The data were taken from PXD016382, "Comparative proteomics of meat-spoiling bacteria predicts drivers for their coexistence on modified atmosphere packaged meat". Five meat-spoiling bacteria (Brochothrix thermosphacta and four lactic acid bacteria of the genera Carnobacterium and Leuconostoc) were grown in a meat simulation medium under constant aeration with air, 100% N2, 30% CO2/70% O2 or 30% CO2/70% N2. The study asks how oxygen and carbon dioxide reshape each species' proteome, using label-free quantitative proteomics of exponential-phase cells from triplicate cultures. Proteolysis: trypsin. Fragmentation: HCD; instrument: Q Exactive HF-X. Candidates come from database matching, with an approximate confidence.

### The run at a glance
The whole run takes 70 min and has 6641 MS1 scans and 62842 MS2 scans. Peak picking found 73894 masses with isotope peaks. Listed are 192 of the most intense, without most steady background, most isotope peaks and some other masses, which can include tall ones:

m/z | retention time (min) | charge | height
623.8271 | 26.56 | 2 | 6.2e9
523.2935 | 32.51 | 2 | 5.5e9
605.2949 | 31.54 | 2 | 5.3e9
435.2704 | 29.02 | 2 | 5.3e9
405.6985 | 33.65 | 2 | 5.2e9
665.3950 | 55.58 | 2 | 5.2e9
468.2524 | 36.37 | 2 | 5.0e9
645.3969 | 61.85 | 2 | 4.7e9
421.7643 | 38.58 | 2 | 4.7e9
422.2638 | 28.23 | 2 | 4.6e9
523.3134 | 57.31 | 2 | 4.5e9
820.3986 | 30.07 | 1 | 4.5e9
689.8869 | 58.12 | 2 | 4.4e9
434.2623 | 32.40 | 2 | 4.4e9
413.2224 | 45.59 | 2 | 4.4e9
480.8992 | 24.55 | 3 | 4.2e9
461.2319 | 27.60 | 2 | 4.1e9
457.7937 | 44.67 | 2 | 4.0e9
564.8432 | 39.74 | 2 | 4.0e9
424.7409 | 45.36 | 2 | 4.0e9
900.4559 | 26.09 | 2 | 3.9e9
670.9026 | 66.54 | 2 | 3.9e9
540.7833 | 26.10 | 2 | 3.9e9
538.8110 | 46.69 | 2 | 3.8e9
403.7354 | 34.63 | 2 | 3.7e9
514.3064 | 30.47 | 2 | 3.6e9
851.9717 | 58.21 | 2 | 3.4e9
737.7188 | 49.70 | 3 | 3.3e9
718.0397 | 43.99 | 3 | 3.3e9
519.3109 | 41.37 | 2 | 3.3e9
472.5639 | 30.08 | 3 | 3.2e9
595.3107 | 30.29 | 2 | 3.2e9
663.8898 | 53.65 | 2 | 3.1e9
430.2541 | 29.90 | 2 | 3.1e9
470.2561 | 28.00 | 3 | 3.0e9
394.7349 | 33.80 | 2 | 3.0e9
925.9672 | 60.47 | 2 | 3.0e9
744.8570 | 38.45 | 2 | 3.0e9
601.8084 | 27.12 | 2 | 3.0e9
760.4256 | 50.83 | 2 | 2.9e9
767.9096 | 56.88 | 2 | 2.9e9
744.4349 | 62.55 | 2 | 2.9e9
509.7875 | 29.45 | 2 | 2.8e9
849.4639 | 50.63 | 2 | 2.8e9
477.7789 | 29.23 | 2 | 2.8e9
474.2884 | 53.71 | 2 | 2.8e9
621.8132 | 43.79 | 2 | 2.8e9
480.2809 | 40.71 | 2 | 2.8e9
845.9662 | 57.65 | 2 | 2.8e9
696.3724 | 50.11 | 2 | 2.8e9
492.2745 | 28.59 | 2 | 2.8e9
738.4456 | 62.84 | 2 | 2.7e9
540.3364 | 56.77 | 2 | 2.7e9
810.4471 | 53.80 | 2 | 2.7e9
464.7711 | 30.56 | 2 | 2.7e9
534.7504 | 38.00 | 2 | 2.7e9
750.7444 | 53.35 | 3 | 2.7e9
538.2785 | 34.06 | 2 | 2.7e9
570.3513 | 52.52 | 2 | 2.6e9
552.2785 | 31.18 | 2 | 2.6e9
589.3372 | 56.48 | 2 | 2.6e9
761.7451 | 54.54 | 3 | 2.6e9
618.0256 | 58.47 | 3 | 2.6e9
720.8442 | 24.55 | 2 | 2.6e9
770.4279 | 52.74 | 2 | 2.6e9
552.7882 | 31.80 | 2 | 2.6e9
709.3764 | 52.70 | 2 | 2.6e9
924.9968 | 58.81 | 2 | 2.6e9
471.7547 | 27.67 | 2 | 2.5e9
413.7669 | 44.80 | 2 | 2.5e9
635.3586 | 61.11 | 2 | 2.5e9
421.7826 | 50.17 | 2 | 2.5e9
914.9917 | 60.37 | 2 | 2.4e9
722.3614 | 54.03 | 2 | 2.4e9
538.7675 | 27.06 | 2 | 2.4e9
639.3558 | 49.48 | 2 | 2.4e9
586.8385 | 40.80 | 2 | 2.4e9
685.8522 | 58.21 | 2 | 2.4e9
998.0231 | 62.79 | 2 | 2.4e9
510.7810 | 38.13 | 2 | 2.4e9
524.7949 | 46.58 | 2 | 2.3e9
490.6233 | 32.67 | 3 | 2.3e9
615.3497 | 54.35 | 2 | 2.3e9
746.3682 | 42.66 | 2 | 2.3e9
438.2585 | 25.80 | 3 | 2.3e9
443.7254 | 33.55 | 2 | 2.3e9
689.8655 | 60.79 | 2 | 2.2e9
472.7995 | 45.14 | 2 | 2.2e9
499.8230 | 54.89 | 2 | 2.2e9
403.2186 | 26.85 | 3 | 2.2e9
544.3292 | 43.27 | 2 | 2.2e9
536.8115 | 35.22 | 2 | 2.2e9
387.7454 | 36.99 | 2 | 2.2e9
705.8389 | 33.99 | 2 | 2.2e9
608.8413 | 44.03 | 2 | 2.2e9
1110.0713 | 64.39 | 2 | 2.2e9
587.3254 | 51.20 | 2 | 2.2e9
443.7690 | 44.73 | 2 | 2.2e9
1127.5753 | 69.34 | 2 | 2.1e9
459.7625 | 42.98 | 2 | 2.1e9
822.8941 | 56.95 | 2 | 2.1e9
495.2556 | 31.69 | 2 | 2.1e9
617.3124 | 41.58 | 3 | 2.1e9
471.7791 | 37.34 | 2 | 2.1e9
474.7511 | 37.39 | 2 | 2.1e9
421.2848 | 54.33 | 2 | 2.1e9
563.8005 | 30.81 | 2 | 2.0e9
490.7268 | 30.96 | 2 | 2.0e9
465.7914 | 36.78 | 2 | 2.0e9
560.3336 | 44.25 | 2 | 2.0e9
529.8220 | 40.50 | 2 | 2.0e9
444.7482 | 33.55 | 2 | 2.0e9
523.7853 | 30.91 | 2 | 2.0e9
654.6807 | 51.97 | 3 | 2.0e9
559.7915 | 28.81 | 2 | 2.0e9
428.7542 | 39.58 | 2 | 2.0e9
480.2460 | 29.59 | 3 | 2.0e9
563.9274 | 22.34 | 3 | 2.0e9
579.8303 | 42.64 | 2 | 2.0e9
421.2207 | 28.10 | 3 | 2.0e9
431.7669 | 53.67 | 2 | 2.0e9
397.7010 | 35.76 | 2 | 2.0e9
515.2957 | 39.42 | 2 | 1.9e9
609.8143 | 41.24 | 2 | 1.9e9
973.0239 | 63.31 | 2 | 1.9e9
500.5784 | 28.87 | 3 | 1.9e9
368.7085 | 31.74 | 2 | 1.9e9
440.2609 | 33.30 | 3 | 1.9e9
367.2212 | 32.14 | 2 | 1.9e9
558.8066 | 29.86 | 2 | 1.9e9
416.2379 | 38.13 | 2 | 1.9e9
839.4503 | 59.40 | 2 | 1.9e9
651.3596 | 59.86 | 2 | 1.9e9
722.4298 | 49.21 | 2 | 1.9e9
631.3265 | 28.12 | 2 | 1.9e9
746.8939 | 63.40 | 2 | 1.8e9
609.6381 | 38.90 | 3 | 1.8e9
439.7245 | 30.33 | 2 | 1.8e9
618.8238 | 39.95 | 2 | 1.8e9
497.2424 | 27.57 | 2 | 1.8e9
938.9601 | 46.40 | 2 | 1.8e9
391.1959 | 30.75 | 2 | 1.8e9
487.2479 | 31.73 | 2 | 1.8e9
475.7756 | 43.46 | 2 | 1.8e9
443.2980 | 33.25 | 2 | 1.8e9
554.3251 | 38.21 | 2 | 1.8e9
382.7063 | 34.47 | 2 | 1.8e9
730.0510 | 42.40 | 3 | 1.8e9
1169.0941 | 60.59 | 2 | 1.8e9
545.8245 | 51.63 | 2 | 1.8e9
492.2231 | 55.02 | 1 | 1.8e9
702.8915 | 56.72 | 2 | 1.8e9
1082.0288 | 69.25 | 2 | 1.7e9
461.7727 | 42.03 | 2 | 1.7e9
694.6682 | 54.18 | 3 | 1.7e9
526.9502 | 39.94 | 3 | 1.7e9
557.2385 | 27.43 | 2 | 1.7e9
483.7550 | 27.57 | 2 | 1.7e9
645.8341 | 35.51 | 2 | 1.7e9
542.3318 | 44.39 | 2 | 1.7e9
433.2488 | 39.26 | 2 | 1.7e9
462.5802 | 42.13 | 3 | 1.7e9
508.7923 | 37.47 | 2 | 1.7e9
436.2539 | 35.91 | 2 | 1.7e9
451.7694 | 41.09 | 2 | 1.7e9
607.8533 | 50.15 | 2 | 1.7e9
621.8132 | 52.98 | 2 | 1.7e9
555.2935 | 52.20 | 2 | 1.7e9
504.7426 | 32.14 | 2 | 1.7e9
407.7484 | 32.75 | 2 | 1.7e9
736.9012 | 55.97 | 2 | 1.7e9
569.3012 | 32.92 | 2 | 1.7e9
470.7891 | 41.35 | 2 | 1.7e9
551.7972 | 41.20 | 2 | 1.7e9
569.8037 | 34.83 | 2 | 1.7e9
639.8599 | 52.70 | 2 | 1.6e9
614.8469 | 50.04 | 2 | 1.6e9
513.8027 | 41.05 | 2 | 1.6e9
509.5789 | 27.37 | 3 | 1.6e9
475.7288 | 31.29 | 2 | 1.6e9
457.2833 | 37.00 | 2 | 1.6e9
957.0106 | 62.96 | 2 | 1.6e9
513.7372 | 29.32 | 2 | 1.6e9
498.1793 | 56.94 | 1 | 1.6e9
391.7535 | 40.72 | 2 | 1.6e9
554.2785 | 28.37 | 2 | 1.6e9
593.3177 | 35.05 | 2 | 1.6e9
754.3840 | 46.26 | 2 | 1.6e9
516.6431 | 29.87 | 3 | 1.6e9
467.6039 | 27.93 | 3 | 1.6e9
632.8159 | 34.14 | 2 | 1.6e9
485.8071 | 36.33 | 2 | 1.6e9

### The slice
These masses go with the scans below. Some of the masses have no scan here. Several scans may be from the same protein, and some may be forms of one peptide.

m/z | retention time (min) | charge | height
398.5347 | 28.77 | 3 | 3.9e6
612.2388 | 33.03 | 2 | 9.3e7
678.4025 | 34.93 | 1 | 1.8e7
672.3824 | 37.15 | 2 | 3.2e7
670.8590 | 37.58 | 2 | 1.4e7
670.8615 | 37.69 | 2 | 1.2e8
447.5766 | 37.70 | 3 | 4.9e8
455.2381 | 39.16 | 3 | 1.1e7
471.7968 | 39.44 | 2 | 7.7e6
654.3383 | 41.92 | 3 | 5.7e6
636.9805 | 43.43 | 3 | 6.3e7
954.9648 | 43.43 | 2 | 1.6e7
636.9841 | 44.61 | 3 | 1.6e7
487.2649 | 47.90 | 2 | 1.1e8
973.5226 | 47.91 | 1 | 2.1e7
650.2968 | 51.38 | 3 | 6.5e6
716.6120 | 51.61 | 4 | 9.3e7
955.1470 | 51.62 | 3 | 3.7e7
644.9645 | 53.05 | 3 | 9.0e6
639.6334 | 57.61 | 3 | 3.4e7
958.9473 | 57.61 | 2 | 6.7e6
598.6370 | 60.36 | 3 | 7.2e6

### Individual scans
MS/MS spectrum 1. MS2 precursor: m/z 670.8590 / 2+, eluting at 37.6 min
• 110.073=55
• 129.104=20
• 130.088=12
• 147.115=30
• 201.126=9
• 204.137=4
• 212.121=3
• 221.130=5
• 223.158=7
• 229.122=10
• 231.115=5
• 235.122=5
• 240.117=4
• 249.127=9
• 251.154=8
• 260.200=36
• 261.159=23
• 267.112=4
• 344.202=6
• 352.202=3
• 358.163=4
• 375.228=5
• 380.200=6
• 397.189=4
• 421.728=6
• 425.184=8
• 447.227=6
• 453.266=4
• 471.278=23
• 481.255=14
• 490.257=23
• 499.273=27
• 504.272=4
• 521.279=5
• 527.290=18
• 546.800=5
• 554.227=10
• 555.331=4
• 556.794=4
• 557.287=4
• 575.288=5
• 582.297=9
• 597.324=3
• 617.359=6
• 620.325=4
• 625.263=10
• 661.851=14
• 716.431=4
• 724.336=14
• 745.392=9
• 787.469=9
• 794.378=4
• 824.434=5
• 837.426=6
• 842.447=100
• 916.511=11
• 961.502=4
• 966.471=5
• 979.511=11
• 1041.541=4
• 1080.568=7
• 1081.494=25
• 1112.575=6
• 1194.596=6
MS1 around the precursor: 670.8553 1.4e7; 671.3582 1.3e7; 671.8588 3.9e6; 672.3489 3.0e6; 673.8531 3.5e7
Marked peaks: 110.073 immonium H, 129.104 y1-18, 130.088 y1-17, 147.115 y1, 204.137 y2, 221.130 a2, 223.158 int. IH-28, 231.115 b2-18, 235.122 int. HP, 249.127 b2, 251.154 int. IH, 261.159 y3, 344.202 b3-18, 352.202 int. TIH, 421.728 y9^2, 447.227 y5, 471.278 a4, 490.257 y10^2, 499.273 b4, 546.800 y11^2, 575.288 y6, 582.297 int. PGIQAD, 597.324 y12^2, 661.851 p-18^2, 745.392 y8, 824.434 y9-18, 842.447 y9, 961.502 y10-18, 979.511 y10, 1080.568 b10, 1194.596 b12
Best match: FTIHPGIQADGGK - 0.99
From: Arginine deiminase (arcA, A0AAW9JM70)
Likely also present: TGEHEAVLEDLK [z=2] - 260.200 y2, 375.228 y3, 425.184 b4, 504.272 y4, 554.227 b5, 617.359 y5, 625.263 b6, 716.431 y6, 724.336 b7, 787.469 y7, 837.426 b8, 916.511 y8, 966.471 b9, 1081.494 b10

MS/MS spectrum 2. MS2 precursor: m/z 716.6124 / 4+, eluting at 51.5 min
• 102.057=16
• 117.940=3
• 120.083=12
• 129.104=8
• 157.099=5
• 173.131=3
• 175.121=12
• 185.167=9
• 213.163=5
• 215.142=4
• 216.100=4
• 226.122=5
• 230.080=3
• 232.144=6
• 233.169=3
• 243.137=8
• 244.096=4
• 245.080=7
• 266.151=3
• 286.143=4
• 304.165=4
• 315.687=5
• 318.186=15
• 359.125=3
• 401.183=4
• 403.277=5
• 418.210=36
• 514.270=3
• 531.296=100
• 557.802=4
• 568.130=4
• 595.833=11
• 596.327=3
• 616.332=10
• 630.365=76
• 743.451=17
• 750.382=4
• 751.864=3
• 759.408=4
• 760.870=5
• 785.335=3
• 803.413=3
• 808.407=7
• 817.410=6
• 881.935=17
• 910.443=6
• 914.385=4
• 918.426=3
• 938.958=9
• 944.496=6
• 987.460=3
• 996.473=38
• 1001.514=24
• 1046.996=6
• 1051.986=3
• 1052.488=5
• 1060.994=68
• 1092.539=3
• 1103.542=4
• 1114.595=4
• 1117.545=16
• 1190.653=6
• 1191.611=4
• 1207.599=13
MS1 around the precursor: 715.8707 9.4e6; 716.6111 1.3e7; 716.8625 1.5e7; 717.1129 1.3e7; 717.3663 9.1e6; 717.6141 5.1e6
Marked peaks: 102.057 immonium E, 129.104 a2, 157.099 b2, 175.121 y1, 185.167 int. LV-28, 213.163 int. LV, 215.142 int. IE-28, 216.100 int. NE-28, 230.080 int. GGD, 243.137 int. IE, 244.096 int. NE, 245.080 int. DE, 266.151 y4^2, 286.143 b3, 304.165 y2, 315.687 y5^2, 359.125 int. EGGD, 401.183 y3-17, 418.210 y3, 514.270 y4-17, 531.296 y4, 630.365 y5, 743.451 y6, 751.864 b13-18^2, 760.870 b13^2, 808.407 b14-18^2, 817.410 b14^2, 881.935 b15^2, 910.443 b16^2, 938.958 b17^2, 987.460 b18-18^2, 996.473 b18^2, 1051.986 b19-18^2, 1052.488 b19-17^2, 1060.994 b19^2, 1117.545 b20^2, 1207.599 b10
Best match: GVEVWLDRDHPESIEGGDELVLNER - 0.99
From: Arginine deiminase (arcA, A0AAW9JM70)
Likely also present: LGFIGGQEGEVIGR [z=2] - 232.144 y2, 318.186 b3, 759.408 y7, 944.496 y9, 1001.514 y10, 1114.595 y11

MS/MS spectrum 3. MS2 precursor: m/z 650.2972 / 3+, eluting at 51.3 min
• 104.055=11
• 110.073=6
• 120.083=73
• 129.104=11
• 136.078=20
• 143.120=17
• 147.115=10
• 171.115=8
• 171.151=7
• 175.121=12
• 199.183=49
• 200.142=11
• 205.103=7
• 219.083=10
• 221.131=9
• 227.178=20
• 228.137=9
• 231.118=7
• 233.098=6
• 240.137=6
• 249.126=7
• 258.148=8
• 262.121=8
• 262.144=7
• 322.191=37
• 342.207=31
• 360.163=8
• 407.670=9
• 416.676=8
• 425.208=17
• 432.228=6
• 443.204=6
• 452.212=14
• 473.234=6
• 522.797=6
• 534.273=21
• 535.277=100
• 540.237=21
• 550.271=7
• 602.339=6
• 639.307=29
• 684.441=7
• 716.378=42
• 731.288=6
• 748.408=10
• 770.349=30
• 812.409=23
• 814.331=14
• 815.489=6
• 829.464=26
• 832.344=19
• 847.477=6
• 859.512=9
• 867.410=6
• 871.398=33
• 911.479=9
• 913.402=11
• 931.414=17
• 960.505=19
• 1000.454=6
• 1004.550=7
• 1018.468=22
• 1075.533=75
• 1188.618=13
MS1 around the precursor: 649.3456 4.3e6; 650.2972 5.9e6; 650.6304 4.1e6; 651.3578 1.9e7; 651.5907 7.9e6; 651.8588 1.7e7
Marked peaks: 104.055 immonium M, 110.073 immonium H, 120.083 immonium F, 129.104 y1-18, 136.078 immonium Y, 147.115 y1, 219.083 b2, 262.144 y2, 407.670 b7-18^2, 416.676 b7^2, 425.208 y3, 540.237 y4, 550.271 y9-18^2, 639.307 y5, 731.288 b6, 770.349 y6, 814.331 b7-18, 832.344 b7, 867.410 b8-64, 871.398 y7, 913.402 b8-18, 931.414 b8, 1000.454 y8-18, 1018.468 y8
Best match: AM[Oxidation]M[Oxidation]HLDTVFTMVDYDK - 0.99
From: Arginine deiminase (arcA, A0AAW9JM70)

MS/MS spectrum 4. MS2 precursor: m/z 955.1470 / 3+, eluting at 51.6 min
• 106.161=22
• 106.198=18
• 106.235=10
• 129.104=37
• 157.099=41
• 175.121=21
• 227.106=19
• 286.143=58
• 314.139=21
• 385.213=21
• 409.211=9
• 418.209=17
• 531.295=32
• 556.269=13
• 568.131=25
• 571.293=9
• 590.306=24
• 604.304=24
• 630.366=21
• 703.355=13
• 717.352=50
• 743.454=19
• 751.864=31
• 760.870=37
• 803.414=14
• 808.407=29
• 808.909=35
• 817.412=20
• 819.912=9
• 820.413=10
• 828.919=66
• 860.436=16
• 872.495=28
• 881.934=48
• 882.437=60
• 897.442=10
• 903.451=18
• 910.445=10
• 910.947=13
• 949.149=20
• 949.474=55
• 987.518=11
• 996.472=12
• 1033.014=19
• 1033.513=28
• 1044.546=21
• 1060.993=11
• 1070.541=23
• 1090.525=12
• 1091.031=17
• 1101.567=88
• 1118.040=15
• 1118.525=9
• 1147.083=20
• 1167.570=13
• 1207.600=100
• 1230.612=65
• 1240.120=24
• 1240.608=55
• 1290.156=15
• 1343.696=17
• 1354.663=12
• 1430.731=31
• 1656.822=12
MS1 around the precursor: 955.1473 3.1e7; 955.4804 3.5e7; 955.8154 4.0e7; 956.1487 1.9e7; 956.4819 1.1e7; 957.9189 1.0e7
Same neutral mass as scan 2, at another charge and at about the same time. Shared peaks include that scan's b16^2, b18^2, b19^2, y1, y3, y4, y5 and y6.
Marked peaks: 129.104 a2, 157.099 b2, 175.121 y1, 227.106 int. PE, 286.143 b3, 314.139 int. PES, 385.213 b4, 418.209 y3, 531.295 y4, 556.269 int. PESIE, 571.293 b5, 604.304 b10^2, 630.366 y5, 717.352 b12^2, 743.454 y6, 751.864 b13-18^2, 760.870 b13^2, 808.407 b14-18^2, 808.909 b14-18^2+i, 817.412 b14^2, 819.912 y15-18^2, 820.413 y15-18^2+i, 828.919 y15^2, 872.495 y7, 881.934 b15^2, 882.437 b15^2+i, 897.442 y16^2, 910.445 b16^2, 910.947 b16^2+i, 949.149 p-18^3, 949.474 p-17^3, 987.518 y8, 996.472 b18^2, 1033.014 y18^2, 1033.513 y18^2+i, 1044.546 y9, 1060.993 b19^2, 1070.541 b9, 1090.525 y19^2, 1091.031 y19^2+i, 1101.567 y10, 1207.600 b10, 1230.612 y11, 1240.120 y21^2, 1343.696 y12, 1430.731 y13, 1656.822 y15
Best match: GVEVWLDRDHPESIEGGDELVLNER - 0.99
From: Arginine deiminase (arcA, A0AAW9JM70)

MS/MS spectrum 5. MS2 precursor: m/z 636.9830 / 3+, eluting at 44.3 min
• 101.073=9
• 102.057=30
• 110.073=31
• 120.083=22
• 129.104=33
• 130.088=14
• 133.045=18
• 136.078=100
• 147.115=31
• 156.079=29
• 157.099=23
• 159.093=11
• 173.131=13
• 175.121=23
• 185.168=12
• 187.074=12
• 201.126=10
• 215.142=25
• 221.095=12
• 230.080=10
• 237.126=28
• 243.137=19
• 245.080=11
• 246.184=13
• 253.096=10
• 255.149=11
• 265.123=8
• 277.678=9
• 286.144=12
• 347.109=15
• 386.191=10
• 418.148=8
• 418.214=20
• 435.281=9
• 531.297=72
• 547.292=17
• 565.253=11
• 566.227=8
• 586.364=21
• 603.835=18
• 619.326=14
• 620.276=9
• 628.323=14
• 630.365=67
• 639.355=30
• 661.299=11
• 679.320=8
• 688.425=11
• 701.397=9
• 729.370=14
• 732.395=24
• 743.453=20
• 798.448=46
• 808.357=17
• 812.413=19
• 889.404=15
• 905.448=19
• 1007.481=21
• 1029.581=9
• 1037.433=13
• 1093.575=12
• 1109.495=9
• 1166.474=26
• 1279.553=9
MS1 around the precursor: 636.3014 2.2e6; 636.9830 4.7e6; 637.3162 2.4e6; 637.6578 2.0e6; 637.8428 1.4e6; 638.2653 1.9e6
Relative to scan 4, the neutral mass is about 954.49 Da lighter. The peaks in common include that scan's y1, y3, y4, y5 and y6.
Marked peaks: 102.057 immonium E, 110.073 immonium H, 175.121 y1, 230.080 int. GGD, 253.096 b2, 418.214 y3, 531.297 y4, 566.227 b5, 630.365 y5, 661.299 b6-18, 679.320 b6, 743.453 y6, 808.357 b7, 1037.433 b10, 1166.474 b11, 1279.553 b12
Best match: DHPESIEGGDELVLNER - 0.90
From: Arginine deiminase (arcA, A0AAW9JM70)

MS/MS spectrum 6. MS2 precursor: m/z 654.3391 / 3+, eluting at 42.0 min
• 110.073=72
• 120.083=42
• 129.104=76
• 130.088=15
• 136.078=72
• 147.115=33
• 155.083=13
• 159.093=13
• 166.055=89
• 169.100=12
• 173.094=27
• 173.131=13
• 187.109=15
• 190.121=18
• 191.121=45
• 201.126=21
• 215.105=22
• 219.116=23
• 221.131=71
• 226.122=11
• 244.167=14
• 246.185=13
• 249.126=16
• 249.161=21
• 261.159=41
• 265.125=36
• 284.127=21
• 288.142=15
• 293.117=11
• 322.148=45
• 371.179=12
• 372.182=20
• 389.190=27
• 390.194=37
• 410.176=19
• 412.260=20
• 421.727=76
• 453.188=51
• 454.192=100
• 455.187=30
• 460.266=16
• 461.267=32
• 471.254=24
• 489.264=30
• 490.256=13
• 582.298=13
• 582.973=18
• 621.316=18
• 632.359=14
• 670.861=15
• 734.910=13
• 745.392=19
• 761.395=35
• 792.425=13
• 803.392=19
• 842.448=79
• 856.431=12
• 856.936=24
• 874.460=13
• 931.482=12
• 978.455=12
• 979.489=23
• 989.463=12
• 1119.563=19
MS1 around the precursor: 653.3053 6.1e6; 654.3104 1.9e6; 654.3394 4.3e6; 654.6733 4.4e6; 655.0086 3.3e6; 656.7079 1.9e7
Compared with scan 1, this peptide measures about 620.29 Da heavier. Recurring here: that scan's y1, y3, y8, y9, y9^2 and y10^2. Moved by the same mass: scan 1's b4 to 1119.563 (b9 here).
Marked peaks: 110.073 immonium H, 120.083 immonium F, 129.104 y1-18, 130.088 y1-17, 136.078 immonium Y, 147.115 y1, 187.109 a2, 215.105 b2, 261.159 y3, 421.727 y9^2, 490.256 y10^2, 582.298 int. PGIQAD, 582.973 y16^3, 621.316 y17^3, 670.861 y13^2, 734.910 y14^2, 745.392 y8, 792.425 y15^2, 842.448 y9, 1119.563 b9
Best match: VDYDKFTIHPGIQADGGK - 0.99
From: Arginine deiminase (arcA, A0AAW9JM70)

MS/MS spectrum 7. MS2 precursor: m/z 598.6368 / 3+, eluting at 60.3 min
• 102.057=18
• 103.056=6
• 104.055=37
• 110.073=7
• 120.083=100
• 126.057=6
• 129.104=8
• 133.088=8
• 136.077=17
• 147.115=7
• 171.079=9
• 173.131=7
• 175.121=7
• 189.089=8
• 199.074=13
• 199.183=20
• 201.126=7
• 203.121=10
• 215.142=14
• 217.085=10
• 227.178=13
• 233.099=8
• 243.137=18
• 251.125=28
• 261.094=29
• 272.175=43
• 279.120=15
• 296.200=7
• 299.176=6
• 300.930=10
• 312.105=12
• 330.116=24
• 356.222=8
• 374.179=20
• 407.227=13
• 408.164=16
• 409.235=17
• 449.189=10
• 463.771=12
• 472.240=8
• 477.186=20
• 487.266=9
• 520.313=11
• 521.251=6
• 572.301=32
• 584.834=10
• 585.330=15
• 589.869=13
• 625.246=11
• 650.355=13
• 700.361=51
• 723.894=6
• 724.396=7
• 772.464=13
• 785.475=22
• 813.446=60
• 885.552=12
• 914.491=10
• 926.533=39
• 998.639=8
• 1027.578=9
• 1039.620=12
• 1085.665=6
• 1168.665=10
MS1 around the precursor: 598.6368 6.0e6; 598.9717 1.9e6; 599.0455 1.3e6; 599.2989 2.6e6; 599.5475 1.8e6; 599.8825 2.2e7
Marked peaks: 102.057 a1, 104.055 immonium M, 110.073 immonium H, 120.083 immonium F, 136.077 immonium Y, 175.121 y1, 189.089 a2, 199.074 b2-18, 199.183 int. II-28, 215.142 int. EI-28, 217.085 b2, 227.178 int. II, 233.099 int. ME-28, 243.137 int. EI, 251.125 int. MF-28, 261.094 int. ME, 272.175 y2, 279.120 int. MF, 330.116 b3-18, 356.222 int. EII, 374.179 int. MEI, 407.227 y6^2, 408.164 int. FME, 409.235 y3, 463.771 y7^2, 477.186 b4-18, 487.266 int. MEII, 520.313 y8^2, 521.251 int. FMEI, 572.301 y4, 584.834 y9^2, 650.355 y10^2, 700.361 y5, 723.894 y11^2, 724.396 y11^2+i, 813.446 y6, 926.533 y7, 1039.620 y8, 1168.665 y9
Best match: ESMFMEIIIQYHPR - 0.99
From: Arginine deiminase (arcA, A0AAW9JM70)

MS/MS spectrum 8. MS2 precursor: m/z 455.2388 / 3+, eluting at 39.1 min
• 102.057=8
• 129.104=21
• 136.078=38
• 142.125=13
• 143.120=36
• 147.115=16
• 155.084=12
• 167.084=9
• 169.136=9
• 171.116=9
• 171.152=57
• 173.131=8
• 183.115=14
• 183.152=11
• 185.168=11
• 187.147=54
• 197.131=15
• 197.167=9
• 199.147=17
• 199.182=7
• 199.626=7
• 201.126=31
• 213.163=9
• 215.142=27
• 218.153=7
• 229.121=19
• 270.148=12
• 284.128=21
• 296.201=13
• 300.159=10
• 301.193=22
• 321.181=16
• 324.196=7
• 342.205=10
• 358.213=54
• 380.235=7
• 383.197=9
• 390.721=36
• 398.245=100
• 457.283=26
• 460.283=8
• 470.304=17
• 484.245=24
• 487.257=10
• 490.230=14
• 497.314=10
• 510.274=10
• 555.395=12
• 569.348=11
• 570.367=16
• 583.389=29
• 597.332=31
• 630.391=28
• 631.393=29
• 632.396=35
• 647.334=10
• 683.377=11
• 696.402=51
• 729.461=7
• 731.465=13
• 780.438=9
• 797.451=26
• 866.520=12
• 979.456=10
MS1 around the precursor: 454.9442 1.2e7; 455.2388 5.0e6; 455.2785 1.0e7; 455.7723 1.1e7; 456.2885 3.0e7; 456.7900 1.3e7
Marked peaks: 136.078 immonium Y, 143.120 a2, 171.116 b2, 490.230 y8^2, 510.274 y4, 647.334 y5, 979.456 y8
Best match: GLTINSMHYTAR - 0.40
From: Arginine deiminase (arcA, A0AAW9JM70), if the peptide is right

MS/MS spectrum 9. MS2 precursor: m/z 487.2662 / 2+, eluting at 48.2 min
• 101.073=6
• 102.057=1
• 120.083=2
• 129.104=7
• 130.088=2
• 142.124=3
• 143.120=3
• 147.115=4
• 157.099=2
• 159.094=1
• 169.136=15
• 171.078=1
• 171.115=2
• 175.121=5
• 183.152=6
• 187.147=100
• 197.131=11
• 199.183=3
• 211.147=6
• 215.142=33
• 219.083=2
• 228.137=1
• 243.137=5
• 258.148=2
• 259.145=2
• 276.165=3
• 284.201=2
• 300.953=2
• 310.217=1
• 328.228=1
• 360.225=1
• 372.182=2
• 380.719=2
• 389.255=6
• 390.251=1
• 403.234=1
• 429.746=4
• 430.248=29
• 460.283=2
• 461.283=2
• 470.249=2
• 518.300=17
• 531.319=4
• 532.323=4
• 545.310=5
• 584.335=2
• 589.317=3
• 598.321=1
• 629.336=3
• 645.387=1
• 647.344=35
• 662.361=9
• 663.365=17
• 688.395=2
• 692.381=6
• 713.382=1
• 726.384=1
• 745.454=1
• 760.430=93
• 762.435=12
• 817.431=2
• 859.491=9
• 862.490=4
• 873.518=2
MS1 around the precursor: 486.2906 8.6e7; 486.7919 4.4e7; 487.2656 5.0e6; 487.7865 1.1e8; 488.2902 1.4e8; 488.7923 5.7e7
Marked peaks: 102.057 immonium E, 129.104 a2, 157.099 b2, 159.094 immonium W, 175.121 y1, 258.148 a3, 403.234 y3, 589.317 y4, 817.431 y6
Best match: GVEVWLDR - 0.90
From: Arginine deiminase (arcA, A0AAW9JM70)
Likely also present: TIIEELTR [z=2] - 215.142 b2, 328.228 b3, 389.255 y3, 518.300 y4, 647.344 y5, 760.430 y6, 873.518 y7

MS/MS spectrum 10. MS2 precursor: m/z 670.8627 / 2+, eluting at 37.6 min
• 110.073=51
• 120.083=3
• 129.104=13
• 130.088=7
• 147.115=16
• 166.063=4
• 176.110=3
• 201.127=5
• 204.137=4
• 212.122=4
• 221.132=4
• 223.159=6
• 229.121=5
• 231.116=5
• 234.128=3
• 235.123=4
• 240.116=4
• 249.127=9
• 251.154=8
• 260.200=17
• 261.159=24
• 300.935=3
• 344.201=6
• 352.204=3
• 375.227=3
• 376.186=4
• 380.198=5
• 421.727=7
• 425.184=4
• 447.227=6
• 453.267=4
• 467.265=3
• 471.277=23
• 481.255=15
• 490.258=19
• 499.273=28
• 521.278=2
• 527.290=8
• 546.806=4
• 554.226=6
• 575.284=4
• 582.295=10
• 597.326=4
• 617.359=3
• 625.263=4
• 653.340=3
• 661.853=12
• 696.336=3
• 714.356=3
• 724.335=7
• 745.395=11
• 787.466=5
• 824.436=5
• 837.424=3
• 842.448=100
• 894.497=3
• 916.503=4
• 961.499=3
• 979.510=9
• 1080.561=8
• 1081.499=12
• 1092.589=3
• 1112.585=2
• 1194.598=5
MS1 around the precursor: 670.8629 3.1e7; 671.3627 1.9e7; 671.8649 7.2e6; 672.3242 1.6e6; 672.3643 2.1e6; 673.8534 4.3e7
The same precursor as scan 1 and at about the same time. Recurring here: scan 1's y6, y8, y9, y9^2, y10, y10^2, y11^2 and y12^2.
Marked peaks: 110.073 immonium H, 120.083 immonium F, 129.104 y1-18, 130.088 y1-17, 147.115 y1, 204.137 y2, 221.132 a2, 223.159 int. IH-28, 231.116 b2-18, 235.123 int. HP, 249.127 b2, 251.154 int. IH, 261.159 y3, 344.201 b3-18, 352.204 int. TIH, 376.186 y4, 421.727 y9^2, 447.227 y5, 467.265 int. PGIQA, 471.277 a4, 490.258 y10^2, 499.273 b4, 546.806 y11^2, 575.284 y6, 582.295 int. PGIQAD, 597.326 y12^2, 661.853 p-18^2, 745.395 y8, 824.436 y9-18, 842.448 y9, 894.497 b8, 961.499 y10-18, 979.510 y10, 1080.561 b10, 1092.589 y11, 1194.598 b12
Best match: FTIHPGIQADGGK - 0.99
From: Arginine deiminase (arcA, A0AAW9JM70)
Likely also present: TGEHEAVLEDLK [z=2] - 260.200 y2, 375.227 y3, 425.184 b4, 554.226 b5, 617.359 y5, 625.263 b6, 724.335 b7, 787.466 y7, 837.424 b8, 1081.499 b10

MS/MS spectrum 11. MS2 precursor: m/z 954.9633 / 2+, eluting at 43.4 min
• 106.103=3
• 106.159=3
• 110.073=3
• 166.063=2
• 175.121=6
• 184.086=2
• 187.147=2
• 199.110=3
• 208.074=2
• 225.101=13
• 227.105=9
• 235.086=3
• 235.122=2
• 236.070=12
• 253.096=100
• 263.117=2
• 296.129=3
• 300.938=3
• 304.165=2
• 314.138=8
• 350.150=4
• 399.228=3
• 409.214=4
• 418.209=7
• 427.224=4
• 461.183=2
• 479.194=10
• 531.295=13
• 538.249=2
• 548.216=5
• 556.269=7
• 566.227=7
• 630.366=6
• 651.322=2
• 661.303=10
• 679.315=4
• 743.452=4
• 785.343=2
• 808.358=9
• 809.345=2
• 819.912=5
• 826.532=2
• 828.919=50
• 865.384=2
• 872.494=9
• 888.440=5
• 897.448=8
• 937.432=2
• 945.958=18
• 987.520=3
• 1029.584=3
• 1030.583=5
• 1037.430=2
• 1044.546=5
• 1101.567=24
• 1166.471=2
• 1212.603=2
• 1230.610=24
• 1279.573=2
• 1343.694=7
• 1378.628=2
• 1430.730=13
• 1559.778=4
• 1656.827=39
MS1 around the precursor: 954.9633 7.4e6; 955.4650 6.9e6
Same neutral mass as scan 5, at another charge. Recurring here: that scan's b7, b10, b11, y1, y3, y4, y5 and y6.
Marked peaks: 110.073 immonium H, 175.121 y1, 199.110 int. PE-28, 225.101 a2, 227.105 int. PE, 235.086 b2-18, 235.122 int. HP, 253.096 b2, 296.129 int. PES-18, 304.165 y2, 314.138 int. PES, 350.150 b3, 418.209 y3, 427.224 int. PESI, 461.183 b4-18, 479.194 b4, 531.295 y4, 548.216 b5-18, 556.269 int. PESIE, 566.227 b5, 630.366 y5, 651.322 a6, 661.303 b6-18, 679.315 b6, 743.452 y6, 808.358 b7, 819.912 y15-18^2, 828.919 y15^2, 865.384 b8, 872.494 y7, 888.440 y16-18^2, 897.448 y16^2, 945.958 p-18^2, 987.520 y8, 1037.430 b10, 1044.546 y9, 1101.567 y10, 1166.471 b11, 1212.603 y11-18, 1230.610 y11, 1343.694 y12, 1378.628 b13, 1430.730 y13, 1559.778 y14, 1656.827 y15
Best match: DHPESIEGGDELVLNER - 0.99
From: Arginine deiminase (arcA, A0AAW9JM70)

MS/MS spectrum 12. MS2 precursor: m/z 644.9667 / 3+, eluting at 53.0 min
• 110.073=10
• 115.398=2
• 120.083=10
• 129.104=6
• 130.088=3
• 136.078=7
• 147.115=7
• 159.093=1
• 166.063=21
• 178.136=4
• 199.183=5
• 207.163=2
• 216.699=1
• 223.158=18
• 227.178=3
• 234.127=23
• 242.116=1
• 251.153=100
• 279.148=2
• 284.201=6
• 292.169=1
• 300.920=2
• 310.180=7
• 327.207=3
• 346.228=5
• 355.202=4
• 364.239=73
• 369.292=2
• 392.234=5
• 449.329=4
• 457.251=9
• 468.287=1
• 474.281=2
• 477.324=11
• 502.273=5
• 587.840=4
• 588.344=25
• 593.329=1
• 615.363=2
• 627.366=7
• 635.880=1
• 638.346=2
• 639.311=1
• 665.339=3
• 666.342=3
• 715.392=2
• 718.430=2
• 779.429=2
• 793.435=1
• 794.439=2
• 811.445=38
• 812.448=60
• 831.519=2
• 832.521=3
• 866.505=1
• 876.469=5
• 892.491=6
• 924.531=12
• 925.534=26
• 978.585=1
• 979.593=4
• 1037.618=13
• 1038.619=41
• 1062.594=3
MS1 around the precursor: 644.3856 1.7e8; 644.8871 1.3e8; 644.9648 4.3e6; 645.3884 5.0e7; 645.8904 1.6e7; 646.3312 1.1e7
Marked peaks: 110.073 immonium H, 120.083 immonium F, 130.088 y1-17, 136.078 immonium Y, 147.115 y1, 639.311 y5
Best match: AMMHLDTVFTM[Oxidation]VDYDK - 0.30; AMM[Oxidation]HLDTVFTMVDYDK - 0.10; AM[Oxidation]MHLDTVFTMVDYDK - 0.05; YDSMVEERGLNYSGGQK - 0.05
From: Arginine deiminase (arcA, A0AAW9JM70), if the peptide is right

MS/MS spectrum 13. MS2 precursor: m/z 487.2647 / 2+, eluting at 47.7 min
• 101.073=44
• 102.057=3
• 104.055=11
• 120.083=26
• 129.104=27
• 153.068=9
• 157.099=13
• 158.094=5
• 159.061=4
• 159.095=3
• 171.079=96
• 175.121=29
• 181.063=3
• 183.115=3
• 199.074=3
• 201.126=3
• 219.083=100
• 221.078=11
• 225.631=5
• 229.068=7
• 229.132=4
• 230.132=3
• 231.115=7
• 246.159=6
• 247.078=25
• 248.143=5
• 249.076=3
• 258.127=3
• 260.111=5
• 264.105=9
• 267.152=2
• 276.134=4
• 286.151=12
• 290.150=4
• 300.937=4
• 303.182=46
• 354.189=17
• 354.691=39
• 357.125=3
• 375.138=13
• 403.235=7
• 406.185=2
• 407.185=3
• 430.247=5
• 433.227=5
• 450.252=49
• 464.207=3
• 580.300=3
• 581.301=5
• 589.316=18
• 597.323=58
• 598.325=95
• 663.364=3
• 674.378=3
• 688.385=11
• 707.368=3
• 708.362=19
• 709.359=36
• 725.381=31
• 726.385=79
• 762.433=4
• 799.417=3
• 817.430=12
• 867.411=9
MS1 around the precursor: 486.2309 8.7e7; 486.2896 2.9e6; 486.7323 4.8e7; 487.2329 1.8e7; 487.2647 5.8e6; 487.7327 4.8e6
Same precursor as scan 9 and at about the same time. Recurring here: scan 9's b2, y1, y3, y4 and y6.
Marked peaks: 102.057 immonium E, 129.104 a2, 157.099 b2, 158.094 y1-17, 159.095 immonium W, 175.121 y1, 290.150 y2, 403.235 y3, 589.316 y4, 688.385 y5, 799.417 y6-18, 817.430 y6
Best match: GVEVWLDR - 0.90
From: Arginine deiminase (arcA, A0AAW9JM70)
Likely also present: DMQFFGAR [z=2] - 246.159 y2, 247.078 b2, 303.182 y3, 375.138 b3, 450.252 y4, 597.323 y5, 725.381 y6

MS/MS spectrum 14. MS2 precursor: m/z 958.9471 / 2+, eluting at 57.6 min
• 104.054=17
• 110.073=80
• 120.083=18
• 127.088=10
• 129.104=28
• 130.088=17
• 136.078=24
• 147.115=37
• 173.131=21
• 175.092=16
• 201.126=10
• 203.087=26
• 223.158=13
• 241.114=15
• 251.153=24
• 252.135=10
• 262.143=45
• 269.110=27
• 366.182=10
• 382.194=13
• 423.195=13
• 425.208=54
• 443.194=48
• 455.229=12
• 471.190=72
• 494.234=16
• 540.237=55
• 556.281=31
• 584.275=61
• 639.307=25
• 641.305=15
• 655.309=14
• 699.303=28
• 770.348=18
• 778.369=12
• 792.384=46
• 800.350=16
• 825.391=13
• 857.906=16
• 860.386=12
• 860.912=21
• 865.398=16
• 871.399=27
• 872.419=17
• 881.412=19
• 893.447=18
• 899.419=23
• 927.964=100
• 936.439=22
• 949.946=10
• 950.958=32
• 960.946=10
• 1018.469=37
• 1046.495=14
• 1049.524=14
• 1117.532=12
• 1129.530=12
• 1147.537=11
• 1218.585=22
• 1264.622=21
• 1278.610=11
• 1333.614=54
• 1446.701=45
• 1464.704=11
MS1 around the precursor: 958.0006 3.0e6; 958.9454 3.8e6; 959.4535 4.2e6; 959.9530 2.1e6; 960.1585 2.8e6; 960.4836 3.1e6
Compared with scan 3, the neutral mass is about 31.99 Da lighter. The peaks in common include that scan's y1, y2, y3, y4, y5, y6, y7 and y8. Moved by the same mass: that scan's b6 to 699.303, b7 to 800.350, b8 to 899.419.
Marked peaks: 104.054 immonium M, 110.073 immonium H, 120.083 immonium F, 129.104 y1-18, 130.088 y1-17, 136.078 immonium Y, 147.115 y1, 173.131 int. TV-28, 175.092 a2, 201.126 int. TV, 203.087 b2, 223.158 int. HL-28, 241.114 int. MH-28, 251.153 int. HL, 262.143 y2, 269.110 int. MH, 366.182 int. HLD, 382.194 int. MHL, 425.208 y3, 443.194 a4, 471.190 b4, 540.237 y4, 556.281 a5, 584.275 b5, 639.307 y5, 699.303 b6, 770.348 y6, 792.384 y13^2, 800.350 b7, 857.906 y14^2, 871.399 y7, 881.412 b8-18, 899.419 b8, 949.946 p-18^2, 1018.469 y8, 1046.495 b9, 1117.532 y9, 1129.530 b10-18, 1147.537 b10, 1218.585 y10, 1333.614 y11, 1446.701 y12
Best match: AMMHLDTVFTMVDYDK - 0.99
From: Arginine deiminase (arcA, A0AAW9JM70)

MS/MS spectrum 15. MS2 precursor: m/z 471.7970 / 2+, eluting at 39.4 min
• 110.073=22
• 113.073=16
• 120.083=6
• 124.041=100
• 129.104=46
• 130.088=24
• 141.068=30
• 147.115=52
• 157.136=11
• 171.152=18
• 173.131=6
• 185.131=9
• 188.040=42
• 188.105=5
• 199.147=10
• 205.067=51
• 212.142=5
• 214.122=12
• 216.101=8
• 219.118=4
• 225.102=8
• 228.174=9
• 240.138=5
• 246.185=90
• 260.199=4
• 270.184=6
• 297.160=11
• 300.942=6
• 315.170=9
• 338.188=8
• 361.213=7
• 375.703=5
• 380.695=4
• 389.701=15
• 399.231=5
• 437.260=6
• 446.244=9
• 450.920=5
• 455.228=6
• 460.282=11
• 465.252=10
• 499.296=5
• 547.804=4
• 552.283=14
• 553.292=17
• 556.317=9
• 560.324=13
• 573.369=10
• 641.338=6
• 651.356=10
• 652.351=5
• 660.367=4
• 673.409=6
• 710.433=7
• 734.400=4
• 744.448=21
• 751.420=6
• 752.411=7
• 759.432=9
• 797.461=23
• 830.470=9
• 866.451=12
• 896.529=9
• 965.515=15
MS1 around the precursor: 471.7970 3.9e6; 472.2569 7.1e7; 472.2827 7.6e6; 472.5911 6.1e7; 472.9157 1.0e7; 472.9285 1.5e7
Marked peaks: 171.152 a2, 199.147 b2, 270.184 b3, 560.324 y5, 673.409 y6, 744.448 y7
Best match: VVAIGISQR - 0.90
From: Arginine deiminase (arcA, A0AAW9JM70)
Likely also present: GM[Oxidation]VNTVSHLVDVK [z=3] - 147.115 y1, 205.067 b2, 246.185 y2, 361.213 y3, 460.282 y4, 573.369 y5, 710.433 y6, 797.461 y7, 896.529 y8

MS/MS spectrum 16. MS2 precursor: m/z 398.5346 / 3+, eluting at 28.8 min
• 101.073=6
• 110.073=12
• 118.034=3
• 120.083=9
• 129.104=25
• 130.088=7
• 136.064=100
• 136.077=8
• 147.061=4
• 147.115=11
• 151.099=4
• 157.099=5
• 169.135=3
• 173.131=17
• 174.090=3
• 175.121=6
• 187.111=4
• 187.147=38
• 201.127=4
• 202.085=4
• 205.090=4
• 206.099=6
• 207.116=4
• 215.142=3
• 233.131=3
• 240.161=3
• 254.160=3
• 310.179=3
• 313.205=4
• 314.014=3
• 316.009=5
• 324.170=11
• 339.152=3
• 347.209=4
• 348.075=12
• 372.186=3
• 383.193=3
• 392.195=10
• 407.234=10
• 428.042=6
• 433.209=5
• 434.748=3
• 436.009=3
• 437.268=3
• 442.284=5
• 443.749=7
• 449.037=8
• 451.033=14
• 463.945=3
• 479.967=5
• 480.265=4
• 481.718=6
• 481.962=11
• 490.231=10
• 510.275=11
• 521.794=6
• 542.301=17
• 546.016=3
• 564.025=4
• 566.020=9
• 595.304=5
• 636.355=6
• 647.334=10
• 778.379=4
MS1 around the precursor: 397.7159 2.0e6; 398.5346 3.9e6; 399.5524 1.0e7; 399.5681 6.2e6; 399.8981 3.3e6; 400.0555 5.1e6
Marked peaks: 110.073 immonium H, 136.077 immonium Y, 175.121 y1, 187.147 a2, 215.142 b2, 324.170 y5^2, 347.209 y3, 433.209 y7^2, 481.718 y8-17^2, 490.231 y8^2, 510.275 y4, 647.334 y5, 778.379 y6
Best match: TINSMHYTAR - 0.99
From: Arginine deiminase (arcA, A0AAW9JM70)

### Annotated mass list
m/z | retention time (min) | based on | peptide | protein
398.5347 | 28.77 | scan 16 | TINSMHYTAR | arcA
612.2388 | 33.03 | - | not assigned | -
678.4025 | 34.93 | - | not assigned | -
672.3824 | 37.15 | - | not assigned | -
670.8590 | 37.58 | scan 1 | FTIHPGIQADGGK | arcA
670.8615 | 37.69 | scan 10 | FTIHPGIQADGGK | arcA
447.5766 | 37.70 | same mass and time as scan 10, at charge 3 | FTIHPGIQADGGK | arcA
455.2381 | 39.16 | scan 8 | GLTINSMHYTAR (only a guess) | arcA, if the peptide is right
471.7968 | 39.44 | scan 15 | VVAIGISQR | arcA
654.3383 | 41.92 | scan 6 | VDYDKFTIHPGIQADGGK | arcA
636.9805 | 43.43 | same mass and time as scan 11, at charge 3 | DHPESIEGGDELVLNER | arcA
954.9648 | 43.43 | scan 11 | DHPESIEGGDELVLNER | arcA
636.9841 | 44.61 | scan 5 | DHPESIEGGDELVLNER | arcA
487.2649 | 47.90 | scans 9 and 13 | GVEVWLDR | arcA
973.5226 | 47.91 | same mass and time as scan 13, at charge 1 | GVEVWLDR | arcA
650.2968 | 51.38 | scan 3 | AM[Oxidation]M[Oxidation]HLDTVFTMVDYDK | arcA
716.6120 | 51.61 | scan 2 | GVEVWLDRDHPESIEGGDELVLNER | arcA
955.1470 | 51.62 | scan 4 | GVEVWLDRDHPESIEGGDELVLNER | arcA
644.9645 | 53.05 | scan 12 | AMMHLDTVFTM[Oxidation]VDYDK (only a guess) | arcA, if the peptide is right
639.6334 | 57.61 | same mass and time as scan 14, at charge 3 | AMMHLDTVFTMVDYDK | arcA
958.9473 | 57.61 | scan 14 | AMMHLDTVFTMVDYDK | arcA
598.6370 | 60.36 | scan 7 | ESMFMEIIIQYHPR | arcA

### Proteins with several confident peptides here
- Scans 1, 2, 3, 4, 5, 6, 7, 9, 10, 11, 13, 14, 15 and 16: 9 peptides of Arginine deiminase (arcA, A0AAW9JM70). These scans cover residues 171-180, 183-196, 201-234 and 267-295 of its 412 residues. Scans 8 and 12 may belong here too.